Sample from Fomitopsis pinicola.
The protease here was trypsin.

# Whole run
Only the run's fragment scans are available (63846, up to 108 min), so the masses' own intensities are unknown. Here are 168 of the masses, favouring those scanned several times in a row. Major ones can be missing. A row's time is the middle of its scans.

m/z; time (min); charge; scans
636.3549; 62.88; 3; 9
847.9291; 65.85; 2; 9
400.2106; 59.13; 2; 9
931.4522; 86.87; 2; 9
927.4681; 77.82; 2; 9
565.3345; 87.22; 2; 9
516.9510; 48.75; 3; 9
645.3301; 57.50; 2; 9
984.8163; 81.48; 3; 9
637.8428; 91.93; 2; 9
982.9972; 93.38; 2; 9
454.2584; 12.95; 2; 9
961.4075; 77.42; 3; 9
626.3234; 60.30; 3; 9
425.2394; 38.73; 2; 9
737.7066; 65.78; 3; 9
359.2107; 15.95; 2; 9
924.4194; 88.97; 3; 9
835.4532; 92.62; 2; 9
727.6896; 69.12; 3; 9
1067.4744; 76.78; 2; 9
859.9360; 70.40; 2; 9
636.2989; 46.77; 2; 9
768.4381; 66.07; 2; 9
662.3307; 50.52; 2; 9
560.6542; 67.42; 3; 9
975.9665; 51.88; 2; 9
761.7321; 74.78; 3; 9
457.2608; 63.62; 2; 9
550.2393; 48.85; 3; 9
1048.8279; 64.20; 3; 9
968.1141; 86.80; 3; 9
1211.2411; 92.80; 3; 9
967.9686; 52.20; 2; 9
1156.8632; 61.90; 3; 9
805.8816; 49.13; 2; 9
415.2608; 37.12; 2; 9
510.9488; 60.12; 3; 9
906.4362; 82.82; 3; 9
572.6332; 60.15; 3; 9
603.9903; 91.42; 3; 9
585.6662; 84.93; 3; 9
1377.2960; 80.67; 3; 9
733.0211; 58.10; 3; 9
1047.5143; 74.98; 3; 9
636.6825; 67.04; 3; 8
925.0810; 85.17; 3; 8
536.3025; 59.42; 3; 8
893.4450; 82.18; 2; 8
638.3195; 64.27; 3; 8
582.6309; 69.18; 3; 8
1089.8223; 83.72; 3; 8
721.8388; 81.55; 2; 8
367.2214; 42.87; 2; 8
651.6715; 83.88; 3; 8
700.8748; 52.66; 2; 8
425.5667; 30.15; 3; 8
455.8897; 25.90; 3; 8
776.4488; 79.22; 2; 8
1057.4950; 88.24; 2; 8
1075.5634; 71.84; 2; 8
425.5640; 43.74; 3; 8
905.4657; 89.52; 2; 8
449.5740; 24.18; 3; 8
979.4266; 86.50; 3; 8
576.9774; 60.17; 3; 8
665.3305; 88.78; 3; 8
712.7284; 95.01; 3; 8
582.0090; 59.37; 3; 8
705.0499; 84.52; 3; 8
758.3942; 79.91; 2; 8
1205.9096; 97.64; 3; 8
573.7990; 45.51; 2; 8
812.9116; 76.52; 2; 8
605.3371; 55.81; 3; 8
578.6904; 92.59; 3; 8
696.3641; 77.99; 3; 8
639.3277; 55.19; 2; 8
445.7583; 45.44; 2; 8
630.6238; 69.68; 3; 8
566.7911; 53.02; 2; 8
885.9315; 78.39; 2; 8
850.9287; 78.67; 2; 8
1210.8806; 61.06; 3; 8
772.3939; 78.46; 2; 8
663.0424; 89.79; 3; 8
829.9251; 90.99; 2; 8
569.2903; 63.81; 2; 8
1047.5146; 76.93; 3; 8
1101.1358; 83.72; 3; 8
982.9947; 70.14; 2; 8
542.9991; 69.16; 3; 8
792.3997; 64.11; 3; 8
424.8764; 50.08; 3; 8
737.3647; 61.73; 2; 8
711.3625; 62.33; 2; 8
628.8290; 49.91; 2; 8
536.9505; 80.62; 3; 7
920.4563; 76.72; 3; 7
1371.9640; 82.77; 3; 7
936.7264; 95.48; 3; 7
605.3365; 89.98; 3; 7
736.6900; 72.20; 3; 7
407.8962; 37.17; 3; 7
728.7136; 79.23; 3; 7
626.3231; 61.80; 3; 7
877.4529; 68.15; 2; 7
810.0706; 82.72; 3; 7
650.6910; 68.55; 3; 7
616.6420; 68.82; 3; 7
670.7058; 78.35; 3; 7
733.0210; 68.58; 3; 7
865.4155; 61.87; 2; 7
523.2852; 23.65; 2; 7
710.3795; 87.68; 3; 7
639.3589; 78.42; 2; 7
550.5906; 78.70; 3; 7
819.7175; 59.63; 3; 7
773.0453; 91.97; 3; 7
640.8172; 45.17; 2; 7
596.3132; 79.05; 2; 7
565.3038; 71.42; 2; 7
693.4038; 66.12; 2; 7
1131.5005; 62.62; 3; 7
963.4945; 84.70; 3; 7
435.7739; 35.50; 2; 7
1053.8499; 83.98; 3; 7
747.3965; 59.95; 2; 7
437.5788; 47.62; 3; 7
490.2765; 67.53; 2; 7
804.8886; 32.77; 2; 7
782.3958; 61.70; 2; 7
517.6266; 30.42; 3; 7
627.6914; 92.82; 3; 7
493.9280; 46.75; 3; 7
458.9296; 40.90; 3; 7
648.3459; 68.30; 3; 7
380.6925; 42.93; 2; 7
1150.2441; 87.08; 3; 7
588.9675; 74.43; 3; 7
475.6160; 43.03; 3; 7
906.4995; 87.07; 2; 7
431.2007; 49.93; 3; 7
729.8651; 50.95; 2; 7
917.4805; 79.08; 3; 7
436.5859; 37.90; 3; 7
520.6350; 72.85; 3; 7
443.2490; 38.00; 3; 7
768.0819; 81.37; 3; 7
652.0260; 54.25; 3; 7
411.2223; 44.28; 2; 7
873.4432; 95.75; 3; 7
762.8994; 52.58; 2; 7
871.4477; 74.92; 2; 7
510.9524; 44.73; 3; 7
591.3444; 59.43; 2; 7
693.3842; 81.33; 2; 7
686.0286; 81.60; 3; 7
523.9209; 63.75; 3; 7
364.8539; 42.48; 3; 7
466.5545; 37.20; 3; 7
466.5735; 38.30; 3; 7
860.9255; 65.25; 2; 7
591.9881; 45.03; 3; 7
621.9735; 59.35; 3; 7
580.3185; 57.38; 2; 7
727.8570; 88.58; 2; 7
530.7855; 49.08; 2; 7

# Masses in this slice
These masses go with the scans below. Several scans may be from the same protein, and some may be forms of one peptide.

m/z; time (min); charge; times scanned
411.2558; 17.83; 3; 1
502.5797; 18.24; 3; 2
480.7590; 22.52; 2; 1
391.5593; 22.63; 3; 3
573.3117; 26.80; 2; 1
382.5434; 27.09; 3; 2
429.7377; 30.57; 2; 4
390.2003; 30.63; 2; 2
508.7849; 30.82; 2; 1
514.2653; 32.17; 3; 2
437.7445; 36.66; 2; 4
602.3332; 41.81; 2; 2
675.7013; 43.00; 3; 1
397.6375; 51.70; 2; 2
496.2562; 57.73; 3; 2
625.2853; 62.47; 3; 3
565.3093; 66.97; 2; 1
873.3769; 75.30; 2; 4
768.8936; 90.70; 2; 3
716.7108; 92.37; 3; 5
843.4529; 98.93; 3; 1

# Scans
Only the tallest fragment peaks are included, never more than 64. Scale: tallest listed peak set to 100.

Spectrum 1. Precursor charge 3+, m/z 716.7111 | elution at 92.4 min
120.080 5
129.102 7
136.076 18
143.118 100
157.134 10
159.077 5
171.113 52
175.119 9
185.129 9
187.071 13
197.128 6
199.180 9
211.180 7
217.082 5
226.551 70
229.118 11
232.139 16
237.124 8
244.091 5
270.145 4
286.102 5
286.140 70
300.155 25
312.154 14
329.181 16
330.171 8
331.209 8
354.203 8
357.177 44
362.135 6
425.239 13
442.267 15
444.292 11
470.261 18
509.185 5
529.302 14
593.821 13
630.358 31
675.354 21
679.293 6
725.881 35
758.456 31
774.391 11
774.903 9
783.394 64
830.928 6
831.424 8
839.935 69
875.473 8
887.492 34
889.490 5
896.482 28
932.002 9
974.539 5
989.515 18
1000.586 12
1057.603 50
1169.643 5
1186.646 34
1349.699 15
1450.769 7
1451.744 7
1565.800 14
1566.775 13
Candidate sequences:
#1 GLDALLDTYEGLEKGEIVGR [confident, 99%]
Protein: alcohol dehydrogenase (FOMPIDRAFT_1023704, S8FQI9, Fomitopsis schrenkii)
Peak annotations:
136.076 → Imm-Y
143.118 → a2
157.134 → internal AL-CO
159.077 → internal DA-CO
171.113 → b2
175.119 → y1
185.129 → internal AL
187.071 → internal DA
217.082 → internal DT
229.118 → internal LD
232.139 → y2
286.140 → b3
300.155 → internal LDA
329.181 → a4
331.209 → y3
357.177 → b4
442.267 → a5
444.292 → y4
470.261 → b5
509.185 → internal DTYE
529.302 → y10^2+
593.821 → y11^2+
630.358 → y6
675.354 → y12^2+
725.881 → y13^2+
758.456 → y7
774.391 → y14-H2O^2+
783.394 → y14^2+
830.928 → y15-H2O^2+
831.424 → y15-NH3^2+
839.935 → y15^2+
887.492 → y8
896.482 → y16^2+
932.002 → y17^2+
989.515 → y18^2+
1000.586 → y9
1057.603 → y10
1186.646 → y11
1349.699 → y12
1450.769 → y13
1565.800 → y14

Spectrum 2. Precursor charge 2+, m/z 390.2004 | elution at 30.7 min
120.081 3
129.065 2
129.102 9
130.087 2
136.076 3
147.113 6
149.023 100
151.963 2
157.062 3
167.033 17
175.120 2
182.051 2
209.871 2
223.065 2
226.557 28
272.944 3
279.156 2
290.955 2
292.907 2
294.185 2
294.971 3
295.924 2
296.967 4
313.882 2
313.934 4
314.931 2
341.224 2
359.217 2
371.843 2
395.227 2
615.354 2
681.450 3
Candidate sequences: no reliable match

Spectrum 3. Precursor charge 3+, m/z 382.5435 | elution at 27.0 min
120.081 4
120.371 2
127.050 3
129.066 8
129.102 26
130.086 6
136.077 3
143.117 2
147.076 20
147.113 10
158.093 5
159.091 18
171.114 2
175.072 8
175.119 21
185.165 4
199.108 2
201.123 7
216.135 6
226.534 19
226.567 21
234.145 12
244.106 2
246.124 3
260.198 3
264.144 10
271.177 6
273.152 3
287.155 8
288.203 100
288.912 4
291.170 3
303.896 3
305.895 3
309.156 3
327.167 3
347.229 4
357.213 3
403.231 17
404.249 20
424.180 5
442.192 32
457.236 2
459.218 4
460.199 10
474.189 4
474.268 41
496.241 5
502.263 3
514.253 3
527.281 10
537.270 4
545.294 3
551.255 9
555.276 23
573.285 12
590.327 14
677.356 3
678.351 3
Candidate sequences:
#1 ESKDIVADIR [confident, 99%]
Protein: alcohol dehydrogenase (FOMPIDRAFT_1023704, S8FQI9, Fomitopsis schrenkii)
Peak annotations:
143.117 → internal VA-CO
158.093 → y1-NH3
171.114 → internal VA
175.119 → y1
216.135 → internal SK
271.177 → y2-NH3
288.203 → y2
327.167 → b3-H2O
357.213 → internal KDI
403.231 → y3
442.192 → b4-H2O
457.236 → y4-NH3
460.199 → b4
474.268 → y4
545.294 → a5
555.276 → b5-H2O
573.285 → b5

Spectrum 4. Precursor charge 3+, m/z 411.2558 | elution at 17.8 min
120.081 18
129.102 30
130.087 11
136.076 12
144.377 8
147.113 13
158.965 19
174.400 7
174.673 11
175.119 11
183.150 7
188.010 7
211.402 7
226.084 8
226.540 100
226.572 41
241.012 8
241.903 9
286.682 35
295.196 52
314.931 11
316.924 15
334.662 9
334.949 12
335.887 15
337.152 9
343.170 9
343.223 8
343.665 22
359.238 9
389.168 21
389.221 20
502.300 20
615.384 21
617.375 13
Candidate sequences:
#1 KKNFVIINQK [confident, 99%]
Protein: T-complex protein 1 subunit zeta (FOMPIDRAFT_1059172, S8EHB9, Fomitopsis schrenkii)
Peak annotations:
120.081 → Imm-F
129.102 → b2^2+
130.087 → y1-NH3
147.113 → y1
502.300 → y4
615.384 → y5
617.375 → b5

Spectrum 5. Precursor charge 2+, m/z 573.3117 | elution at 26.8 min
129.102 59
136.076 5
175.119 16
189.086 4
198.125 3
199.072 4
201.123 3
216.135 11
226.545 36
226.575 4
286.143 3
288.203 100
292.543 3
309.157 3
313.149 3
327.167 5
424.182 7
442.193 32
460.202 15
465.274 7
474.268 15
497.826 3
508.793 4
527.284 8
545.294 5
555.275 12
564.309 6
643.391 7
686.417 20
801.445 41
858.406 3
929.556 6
The same neutral mass as scan 3, at another charge and at about the same time. Recurring here: scan 3's b4, y1, y2 and y4.
Candidate sequences:
#1 ESKDIVADIR [confident, 99%]
Protein: alcohol dehydrogenase (FOMPIDRAFT_1023704, S8FQI9, Fomitopsis schrenkii)
Peak annotations:
175.119 → y1
189.086 → a2
198.125 → internal SK-H2O
199.072 → b2-H2O
216.135 → internal SK
288.203 → y2
327.167 → b3-H2O
442.193 → b4-H2O
460.202 → b4
465.274 → y8^2+
474.268 → y4
508.793 → y9^2+
555.275 → b5-H2O
564.309 → prec-H2O^2+
686.417 → y6
801.445 → y7
858.406 → b8

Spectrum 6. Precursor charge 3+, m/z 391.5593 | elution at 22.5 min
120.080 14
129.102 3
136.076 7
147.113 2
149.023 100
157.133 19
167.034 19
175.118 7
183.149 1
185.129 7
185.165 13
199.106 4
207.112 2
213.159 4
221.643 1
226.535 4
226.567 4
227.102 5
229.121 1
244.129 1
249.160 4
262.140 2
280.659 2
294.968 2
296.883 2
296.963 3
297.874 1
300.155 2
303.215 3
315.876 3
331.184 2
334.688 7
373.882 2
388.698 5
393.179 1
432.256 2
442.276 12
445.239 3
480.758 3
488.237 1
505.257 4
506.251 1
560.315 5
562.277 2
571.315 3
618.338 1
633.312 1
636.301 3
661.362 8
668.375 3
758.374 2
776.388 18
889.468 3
Candidate sequences:
#1 VLAIDTGAEKR [confident, 99%]
Protein: alcohol dehydrogenase (FOMPIDRAFT_1023704, S8FQI9, Fomitopsis schrenkii)
Peak annotations:
175.118 → y1
185.165 → a2
213.159 → b2
280.659 → y5^2+
300.155 → internal AID
303.215 → y2
331.184 → y6^2+
388.698 → y7^2+
432.256 → y3
445.239 → y8^2+
480.758 → y9^2+
560.315 → y5
661.362 → y6
758.374 → y7-H2O
776.388 → y7
889.468 → y8

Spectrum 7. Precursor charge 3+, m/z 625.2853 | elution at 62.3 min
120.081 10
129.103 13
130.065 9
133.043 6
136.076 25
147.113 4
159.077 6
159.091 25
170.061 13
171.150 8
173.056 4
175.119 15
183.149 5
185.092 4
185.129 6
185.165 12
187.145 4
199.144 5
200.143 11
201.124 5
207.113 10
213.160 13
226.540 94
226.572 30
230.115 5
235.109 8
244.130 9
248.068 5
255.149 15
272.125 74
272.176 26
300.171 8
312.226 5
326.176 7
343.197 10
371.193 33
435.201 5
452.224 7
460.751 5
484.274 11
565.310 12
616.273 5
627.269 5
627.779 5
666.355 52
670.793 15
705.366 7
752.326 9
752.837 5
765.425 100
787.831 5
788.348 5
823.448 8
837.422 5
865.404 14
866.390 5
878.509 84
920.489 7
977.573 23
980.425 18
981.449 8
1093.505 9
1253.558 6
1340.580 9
Candidate sequences:
#1 WLAYSC(cam)LDC(cam)ELC(cam)RK [confident, 99%]
Protein: alcohol dehydrogenase (FOMPIDRAFT_1023704, S8FQI9, Fomitopsis schrenkii)
Peak annotations:
129.103 → y1-H2O
133.043 → Imm-C(cam)
136.076 → Imm-Y
147.113 → y1
159.091 → Imm-W
272.176 → a2
300.171 → b2
627.269 → y9^2+
670.793 → y10^2+
705.366 → y5
752.326 → y11^2+
787.831 → y12^2+
865.404 → y6
980.425 → y7
1093.505 → y8
1253.558 → y9
1340.580 → y10

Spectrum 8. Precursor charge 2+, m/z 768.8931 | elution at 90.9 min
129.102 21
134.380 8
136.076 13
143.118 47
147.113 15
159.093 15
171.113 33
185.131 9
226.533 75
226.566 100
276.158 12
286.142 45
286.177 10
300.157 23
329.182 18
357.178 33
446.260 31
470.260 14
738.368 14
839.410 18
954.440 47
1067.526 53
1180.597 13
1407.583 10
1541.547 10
Against scan 1, the neutral mass is about 611.34 Da lighter. The peaks in common include scan 1's b2, b3, b4 and b5. Moved by the same mass: that scan's y7 to 147.113 (y1 here), y8 to 276.158 (y2 here), y10 to 446.260 (y4 here), y12 to 738.368 (y6 here), y13 to 839.410 (y7 here).
Candidate sequences:
#1 GLDALLDTYEGLEK [confident, 99%]
Protein: alcohol dehydrogenase (FOMPIDRAFT_1023704, S8FQI9, Fomitopsis schrenkii)
Peak annotations:
129.102 → y1-H2O
136.076 → Imm-Y
143.118 → a2
147.113 → y1
171.113 → b2
185.131 → internal AL
276.158 → y2
286.142 → b3
300.157 → internal LDA
329.182 → a4
357.178 → b4
446.260 → y4
470.260 → b5
738.368 → y6
839.410 → y7
954.440 → y8
1067.526 → y9
1180.597 → y10

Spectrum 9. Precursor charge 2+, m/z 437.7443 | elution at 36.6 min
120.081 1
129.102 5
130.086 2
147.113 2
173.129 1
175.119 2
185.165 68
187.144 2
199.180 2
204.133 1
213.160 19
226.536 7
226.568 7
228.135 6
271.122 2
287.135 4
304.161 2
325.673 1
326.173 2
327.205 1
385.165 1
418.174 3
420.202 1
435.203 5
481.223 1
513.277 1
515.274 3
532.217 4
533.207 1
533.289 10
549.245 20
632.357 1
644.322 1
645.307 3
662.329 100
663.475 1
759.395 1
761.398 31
Candidate sequences:
#1 IVLNMRE [probable, 90%]
Protein: alcohol dehydrogenase (FOMPIDRAFT_1023704, S8FQI9, Fomitopsis schrenkii)
Peak annotations:
185.165 → a2
213.160 → b2
228.135 → internal LN
287.135 → y2-NH3
304.161 → y2
327.205 → internal VLN
418.174 → y3-NH3
435.203 → y3
515.274 → internal LNMR
532.217 → y4-NH3
549.245 → y4
644.322 → y5-H2O
645.307 → y5-NH3
662.329 → y5
761.398 → y6

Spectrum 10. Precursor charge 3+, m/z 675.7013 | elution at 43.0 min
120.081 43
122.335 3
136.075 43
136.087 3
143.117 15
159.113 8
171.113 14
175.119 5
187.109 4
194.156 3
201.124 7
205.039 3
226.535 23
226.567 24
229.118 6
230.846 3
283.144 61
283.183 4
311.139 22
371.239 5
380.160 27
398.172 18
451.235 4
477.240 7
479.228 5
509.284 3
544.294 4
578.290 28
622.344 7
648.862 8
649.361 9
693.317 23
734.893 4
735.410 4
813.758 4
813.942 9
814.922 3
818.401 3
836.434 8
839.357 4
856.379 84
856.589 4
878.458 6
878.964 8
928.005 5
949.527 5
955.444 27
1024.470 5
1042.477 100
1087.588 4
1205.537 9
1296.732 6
Candidate sequences:
#1 AVVESATAPLHIVDNHPVR [probable, 90%]
Protein: alcohol dehydrogenase (FOMPIDRAFT_1023704, S8FQI9, Fomitopsis schrenkii)
Peak annotations:
143.117 → a2
171.113 → b2
175.119 → y1
371.239 → y3
622.344 → y5
648.862 → y11^2+
649.361 → y11^2+ iso1
734.893 → y13^2+
813.942 → y15^2+
836.434 → y7
878.458 → y16^2+
878.964 → y16^2+ iso1
928.005 → y17^2+
949.527 → y8
1296.732 → y11

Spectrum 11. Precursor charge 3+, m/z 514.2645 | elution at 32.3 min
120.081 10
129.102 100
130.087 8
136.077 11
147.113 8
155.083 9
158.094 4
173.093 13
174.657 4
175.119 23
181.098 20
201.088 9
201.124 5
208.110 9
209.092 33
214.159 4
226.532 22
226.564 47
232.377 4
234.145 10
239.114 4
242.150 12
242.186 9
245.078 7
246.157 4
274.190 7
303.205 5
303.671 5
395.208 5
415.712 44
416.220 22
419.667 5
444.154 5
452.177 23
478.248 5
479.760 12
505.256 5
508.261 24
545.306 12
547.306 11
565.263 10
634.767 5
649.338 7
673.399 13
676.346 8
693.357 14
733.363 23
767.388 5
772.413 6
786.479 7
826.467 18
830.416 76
Candidate sequences:
#1 QPEDLKPGEC(cam)LVR [confident, 99%]
Protein: alcohol dehydrogenase (FOMPIDRAFT_1023704, S8FQI9, Fomitopsis schrenkii)
Peak annotations:
155.083 → internal PG
158.094 → y1-NH3
175.119 → y1
208.110 → b2-H2O
209.092 → b2-NH3
242.186 → internal LK
245.078 → internal ED
274.190 → y2
415.712 → y7^2+
444.154 → internal PGEC(cam)
452.177 → b4-H2O
479.760 → y8^2+
508.261 → prec-H2O^3+
547.306 → y4
565.263 → b5-H2O
649.338 → y11-H2O^2+
676.346 → y5
693.357 → b6-H2O
733.363 → y6
830.416 → y7

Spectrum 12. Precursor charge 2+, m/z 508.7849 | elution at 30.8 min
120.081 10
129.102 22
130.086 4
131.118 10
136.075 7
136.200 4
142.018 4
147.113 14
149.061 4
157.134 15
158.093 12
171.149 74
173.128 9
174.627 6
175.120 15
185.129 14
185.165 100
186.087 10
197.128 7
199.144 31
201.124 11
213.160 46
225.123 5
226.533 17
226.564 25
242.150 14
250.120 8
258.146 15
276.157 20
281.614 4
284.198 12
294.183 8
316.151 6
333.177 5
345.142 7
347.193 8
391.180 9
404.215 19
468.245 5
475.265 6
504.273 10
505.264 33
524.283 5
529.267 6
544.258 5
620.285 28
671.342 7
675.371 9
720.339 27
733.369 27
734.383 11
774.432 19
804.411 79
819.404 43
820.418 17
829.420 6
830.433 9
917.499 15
Relative to scan 6, the neutral mass is about 156.10 Da lighter. The peaks in common include that scan's b2. Moved by the same mass: scan 6's y2 to 147.113 (y1 here), y3 to 276.157 (y2 here), y5 to 404.215 (y4 here), y6 to 505.264 (y5 here), y7 to 620.285 (y6 here).
Candidate sequences:
#1 VLAIDTGAEK [confident, 99%]
Protein: alcohol dehydrogenase (FOMPIDRAFT_1023704, S8FQI9, Fomitopsis schrenkii)
Peak annotations:
129.102 → y1-H2O
130.086 → y1-NH3
147.113 → y1
157.134 → internal LA-CO
185.129 → internal LA
185.165 → a2
213.160 → b2
258.146 → y2-H2O
276.157 → y2
284.198 → b3
345.142 → internal DTGA
347.193 → y3
404.215 → y4
505.264 → y5
620.285 → y6
733.369 → y7
804.411 → y8
917.499 → y9

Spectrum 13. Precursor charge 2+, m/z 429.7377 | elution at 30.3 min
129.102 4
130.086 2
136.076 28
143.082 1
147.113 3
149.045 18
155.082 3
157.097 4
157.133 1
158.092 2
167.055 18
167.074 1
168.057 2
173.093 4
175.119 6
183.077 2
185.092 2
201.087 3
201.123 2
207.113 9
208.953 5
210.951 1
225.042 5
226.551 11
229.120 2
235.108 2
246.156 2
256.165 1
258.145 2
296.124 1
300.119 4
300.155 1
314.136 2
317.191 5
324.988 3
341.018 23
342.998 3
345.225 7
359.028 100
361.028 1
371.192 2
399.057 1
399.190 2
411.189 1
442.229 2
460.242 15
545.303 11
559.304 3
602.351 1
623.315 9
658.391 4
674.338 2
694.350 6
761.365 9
Candidate sequences:
#1 EALDIAAR [probable, 90%]
Protein: alcohol dehydrogenase (FOMPIDRAFT_1023704, S8FQI9, Fomitopsis schrenkii)
Peak annotations:
158.092 → y1-NH3
173.093 → a2
175.119 → y1
183.077 → b2-H2O
201.087 → b2
246.156 → y2
317.191 → y3
411.189 → b4-H2O
545.303 → y5
658.391 → y6

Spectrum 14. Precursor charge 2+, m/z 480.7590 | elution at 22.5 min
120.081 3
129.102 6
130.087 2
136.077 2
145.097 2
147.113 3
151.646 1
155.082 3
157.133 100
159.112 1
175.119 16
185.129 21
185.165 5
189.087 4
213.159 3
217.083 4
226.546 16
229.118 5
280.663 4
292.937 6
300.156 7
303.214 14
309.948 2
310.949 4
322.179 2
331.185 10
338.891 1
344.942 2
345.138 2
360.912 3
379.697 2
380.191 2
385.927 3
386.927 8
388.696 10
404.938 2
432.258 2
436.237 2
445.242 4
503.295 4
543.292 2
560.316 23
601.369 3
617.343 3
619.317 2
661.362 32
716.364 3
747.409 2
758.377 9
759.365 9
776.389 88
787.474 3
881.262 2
Compared with scan 6, this peptide measures about 212.15 Da lighter. The peaks in common include scan 6's y3, y5, y5^2+, y6, y6^2+, y7, y7^2+ and y8^2+.
Candidate sequences:
#1 AIDTGAEKR [confident, 99%]
Protein: alcohol dehydrogenase (FOMPIDRAFT_1023704, S8FQI9, Fomitopsis schrenkii)
Peak annotations:
157.133 → a2
175.119 → y1
185.129 → b2
189.087 → internal DT-CO
217.083 → internal DT
229.118 → internal ID
280.663 → y5^2+
300.156 → b3
303.214 → y2
322.179 → y6-H2O^2+
331.185 → y6^2+
345.138 → internal DTGA
379.697 → y7-H2O^2+
380.191 → y7-NH3^2+
388.696 → y7^2+
432.258 → y3
436.237 → y8-H2O^2+
445.242 → y8^2+
503.295 → y4
543.292 → y5-NH3
560.316 → y5
661.362 → y6
758.377 → y7-H2O
759.365 → y7-NH3
776.389 → y7

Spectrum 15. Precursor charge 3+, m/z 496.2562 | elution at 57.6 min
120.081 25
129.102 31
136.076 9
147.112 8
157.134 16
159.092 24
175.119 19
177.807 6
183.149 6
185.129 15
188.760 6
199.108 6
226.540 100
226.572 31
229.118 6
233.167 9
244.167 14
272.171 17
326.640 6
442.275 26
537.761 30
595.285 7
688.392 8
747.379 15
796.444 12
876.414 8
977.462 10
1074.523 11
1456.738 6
Candidate sequences:
#1 IALDPTEWEKER [confident, 99%]
Protein: PWWP domain-containing protein (FOMPIDRAFT_1046002, S8EI00, Fomitopsis schrenkii)
Peak annotations:
157.134 → a2
159.092 → Imm-W
175.119 → y1
185.129 → b2
537.761 → y8^2+
595.285 → y9^2+
747.379 → y5
876.414 → y6
977.462 → y7
1074.523 → y8

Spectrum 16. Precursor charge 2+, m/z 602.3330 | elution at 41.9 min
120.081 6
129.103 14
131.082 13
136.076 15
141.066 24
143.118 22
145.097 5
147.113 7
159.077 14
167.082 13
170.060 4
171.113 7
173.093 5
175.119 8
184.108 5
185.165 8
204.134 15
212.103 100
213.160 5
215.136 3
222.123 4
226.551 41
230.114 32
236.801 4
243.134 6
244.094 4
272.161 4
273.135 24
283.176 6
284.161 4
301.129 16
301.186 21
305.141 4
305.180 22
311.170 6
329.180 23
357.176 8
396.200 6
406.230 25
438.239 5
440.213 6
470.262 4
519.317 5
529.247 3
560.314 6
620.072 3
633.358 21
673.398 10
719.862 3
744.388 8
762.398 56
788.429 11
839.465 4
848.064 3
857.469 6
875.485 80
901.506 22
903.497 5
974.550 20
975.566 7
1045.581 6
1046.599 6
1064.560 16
Candidate sequences: none found

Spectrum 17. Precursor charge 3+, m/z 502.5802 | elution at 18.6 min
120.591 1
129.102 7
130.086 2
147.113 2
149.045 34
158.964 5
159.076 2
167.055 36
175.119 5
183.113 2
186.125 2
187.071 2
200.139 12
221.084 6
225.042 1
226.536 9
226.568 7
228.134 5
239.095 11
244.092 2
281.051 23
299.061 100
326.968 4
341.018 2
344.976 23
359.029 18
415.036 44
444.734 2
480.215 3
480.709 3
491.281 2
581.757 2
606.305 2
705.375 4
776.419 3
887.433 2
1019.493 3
Candidate sequences:
#1 NLVC(cam)DQAVDSKEK [probable, 90%]
Protein: T-complex protein 1 subunit zeta (FOMPIDRAFT_1059172, S8EHB9, Fomitopsis schrenkii)
Peak annotations:
129.102 → y1-H2O
130.086 → y1-NH3
147.113 → y1
200.139 → a2
228.134 → b2
491.281 → y4
581.757 → y10-NH3^2+
606.305 → y5
705.375 → y6
776.419 → y7
887.433 → y8-NH3
1019.493 → y9

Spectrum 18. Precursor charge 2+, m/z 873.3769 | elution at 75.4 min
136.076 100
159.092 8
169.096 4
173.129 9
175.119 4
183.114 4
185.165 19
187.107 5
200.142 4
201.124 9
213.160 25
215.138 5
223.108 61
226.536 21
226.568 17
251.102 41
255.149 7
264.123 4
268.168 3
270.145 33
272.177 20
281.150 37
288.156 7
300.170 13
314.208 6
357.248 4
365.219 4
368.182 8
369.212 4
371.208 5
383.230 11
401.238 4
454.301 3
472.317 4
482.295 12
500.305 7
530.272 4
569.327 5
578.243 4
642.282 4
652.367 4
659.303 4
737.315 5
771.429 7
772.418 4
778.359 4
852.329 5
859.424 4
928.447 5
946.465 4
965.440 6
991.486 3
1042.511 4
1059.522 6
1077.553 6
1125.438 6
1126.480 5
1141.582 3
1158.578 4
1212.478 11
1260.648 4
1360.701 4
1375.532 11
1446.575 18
Relative to scan 7, this peptide measures about 128.09 Da lighter. Shared peaks include that scan's b2. Shifted by that mass: that scan's y6 to 737.315 (y5 here), y7 to 852.329 (y6 here), y10 to 1212.478 (y9 here).
Candidate sequences:
#1 WLAYSC(cam)LDC(cam)ELC(cam)R [confident, 99%]
Protein: alcohol dehydrogenase (FOMPIDRAFT_1023704, S8FQI9, Fomitopsis schrenkii)
Peak annotations:
136.076 → Imm-Y
159.092 → Imm-W
175.119 → y1
272.177 → a2
300.170 → b2
371.208 → b3
737.315 → y5
852.329 → y6
1125.438 → y8
1212.478 → y9
1375.532 → y10
1446.575 → y11
Probably mixed in: VLTSVSTTSNSVTVSYV, 2+, precursor 872.45. Ions: b2 213.160, y2 281.150, b3 314.208, y3 368.182, b4 401.238, b5 500.305

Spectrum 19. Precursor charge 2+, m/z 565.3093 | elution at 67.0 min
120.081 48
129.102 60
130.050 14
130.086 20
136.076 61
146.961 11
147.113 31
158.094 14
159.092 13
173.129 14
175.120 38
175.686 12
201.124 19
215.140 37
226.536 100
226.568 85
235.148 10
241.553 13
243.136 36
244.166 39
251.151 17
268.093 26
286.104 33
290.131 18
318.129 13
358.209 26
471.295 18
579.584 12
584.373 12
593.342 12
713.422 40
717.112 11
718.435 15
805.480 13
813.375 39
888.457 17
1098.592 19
Candidate sequences:
#1 (ac)-SSSIELINPK [confident, 99%]
Protein: T-complex protein 1 subunit zeta (FOMPIDRAFT_1059172, S8EHB9, Fomitopsis schrenkii)
Peak annotations:
129.102 → y1-H2O
130.050 → b1
130.086 → y1-NH3
147.113 → y1
244.166 → y2
286.104 → b3-H2O
358.209 → y3
471.295 → y4
584.373 → y5
713.422 → y6

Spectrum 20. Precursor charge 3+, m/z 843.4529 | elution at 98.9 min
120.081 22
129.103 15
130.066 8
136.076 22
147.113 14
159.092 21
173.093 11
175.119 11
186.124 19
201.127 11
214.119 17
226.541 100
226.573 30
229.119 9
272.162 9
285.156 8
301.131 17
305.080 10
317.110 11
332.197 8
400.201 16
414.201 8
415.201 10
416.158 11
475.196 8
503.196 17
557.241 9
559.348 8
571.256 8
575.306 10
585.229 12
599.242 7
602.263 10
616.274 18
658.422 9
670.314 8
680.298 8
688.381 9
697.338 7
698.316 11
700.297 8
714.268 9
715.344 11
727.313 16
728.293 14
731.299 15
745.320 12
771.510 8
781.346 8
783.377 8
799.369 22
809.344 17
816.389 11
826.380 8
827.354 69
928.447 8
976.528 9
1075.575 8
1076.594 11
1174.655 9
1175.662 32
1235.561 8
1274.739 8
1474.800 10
Candidate sequences:
#1 TAVAQDDQVGDGTTSVVLLVGELLK [probable, 90%]
Protein: T-complex protein 1 subunit zeta (FOMPIDRAFT_1059172, S8EHB9, Fomitopsis schrenkii)
Peak annotations:
129.103 → y1-H2O
147.113 → y1
173.093 → b2
272.162 → b3
559.348 → y5
658.422 → y6
771.510 → y7
928.447 → b9

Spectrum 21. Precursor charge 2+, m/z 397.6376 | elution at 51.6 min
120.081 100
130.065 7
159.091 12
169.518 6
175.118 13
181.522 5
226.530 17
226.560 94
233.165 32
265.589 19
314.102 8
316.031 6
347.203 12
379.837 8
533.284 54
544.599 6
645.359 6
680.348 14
Candidate sequences: no peptide assigned

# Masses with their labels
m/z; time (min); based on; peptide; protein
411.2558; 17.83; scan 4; KKNFVIINQK; T-complex protein 1 subunit zeta (S8EHB9)
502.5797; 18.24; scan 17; NLVC(cam)DQAVDSKEK; T-complex protein 1 subunit zeta (S8EHB9)
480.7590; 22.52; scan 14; AIDTGAEKR; alcohol dehydrogenase (S8FQI9)
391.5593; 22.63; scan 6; VLAIDTGAEKR; alcohol dehydrogenase (S8FQI9)
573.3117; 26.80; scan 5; ESKDIVADIR; alcohol dehydrogenase (S8FQI9)
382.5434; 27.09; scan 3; ESKDIVADIR; alcohol dehydrogenase (S8FQI9)
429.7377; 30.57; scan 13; EALDIAAR; alcohol dehydrogenase (S8FQI9)
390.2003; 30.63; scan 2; unknown; -
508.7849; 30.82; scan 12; VLAIDTGAEK; alcohol dehydrogenase (S8FQI9)
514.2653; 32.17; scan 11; QPEDLKPGEC(cam)LVR; alcohol dehydrogenase (S8FQI9)
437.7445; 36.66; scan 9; IVLNMRE; alcohol dehydrogenase (S8FQI9)
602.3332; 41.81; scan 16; unknown; -
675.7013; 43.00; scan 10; AVVESATAPLHIVDNHPVR; alcohol dehydrogenase (S8FQI9)
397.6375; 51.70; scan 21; unknown; -
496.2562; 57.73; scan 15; IALDPTEWEKER; PWWP domain-containing protein (S8EI00)
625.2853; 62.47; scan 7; WLAYSC(cam)LDC(cam)ELC(cam)RK; alcohol dehydrogenase (S8FQI9)
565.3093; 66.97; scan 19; (ac)-SSSIELINPK; T-complex protein 1 subunit zeta (S8EHB9)
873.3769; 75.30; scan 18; WLAYSC(cam)LDC(cam)ELC(cam)R; alcohol dehydrogenase (S8FQI9)
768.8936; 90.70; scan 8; GLDALLDTYEGLEK; alcohol dehydrogenase (S8FQI9)
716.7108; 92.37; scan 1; GLDALLDTYEGLEKGEIVGR; alcohol dehydrogenase (S8FQI9)
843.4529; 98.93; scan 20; TAVAQDDQVGDGTTSVVLLVGELLK; T-complex protein 1 subunit zeta (S8EHB9)

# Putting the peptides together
- Scans 1, 3, 5, 6, 7, 8, 9, 10, 11, 12, 13, 14 and 18: 12 peptides of alcohol dehydrogenase (FOMPIDRAFT_1023704, S8FQI9, Fomitopsis schrenkii). These scans cover residues 15-46, 104-117, 209-219, 235-244, 316-323 and 334-360 of its 360 residues.
- Scans 4, 17, 19 and 20: 4 peptides of T-complex protein 1 subunit zeta (FOMPIDRAFT_1059172, S8EHB9, Fomitopsis schrenkii). These scans cover residues 2-11, 81-105 and 290-312 of its 552 residues.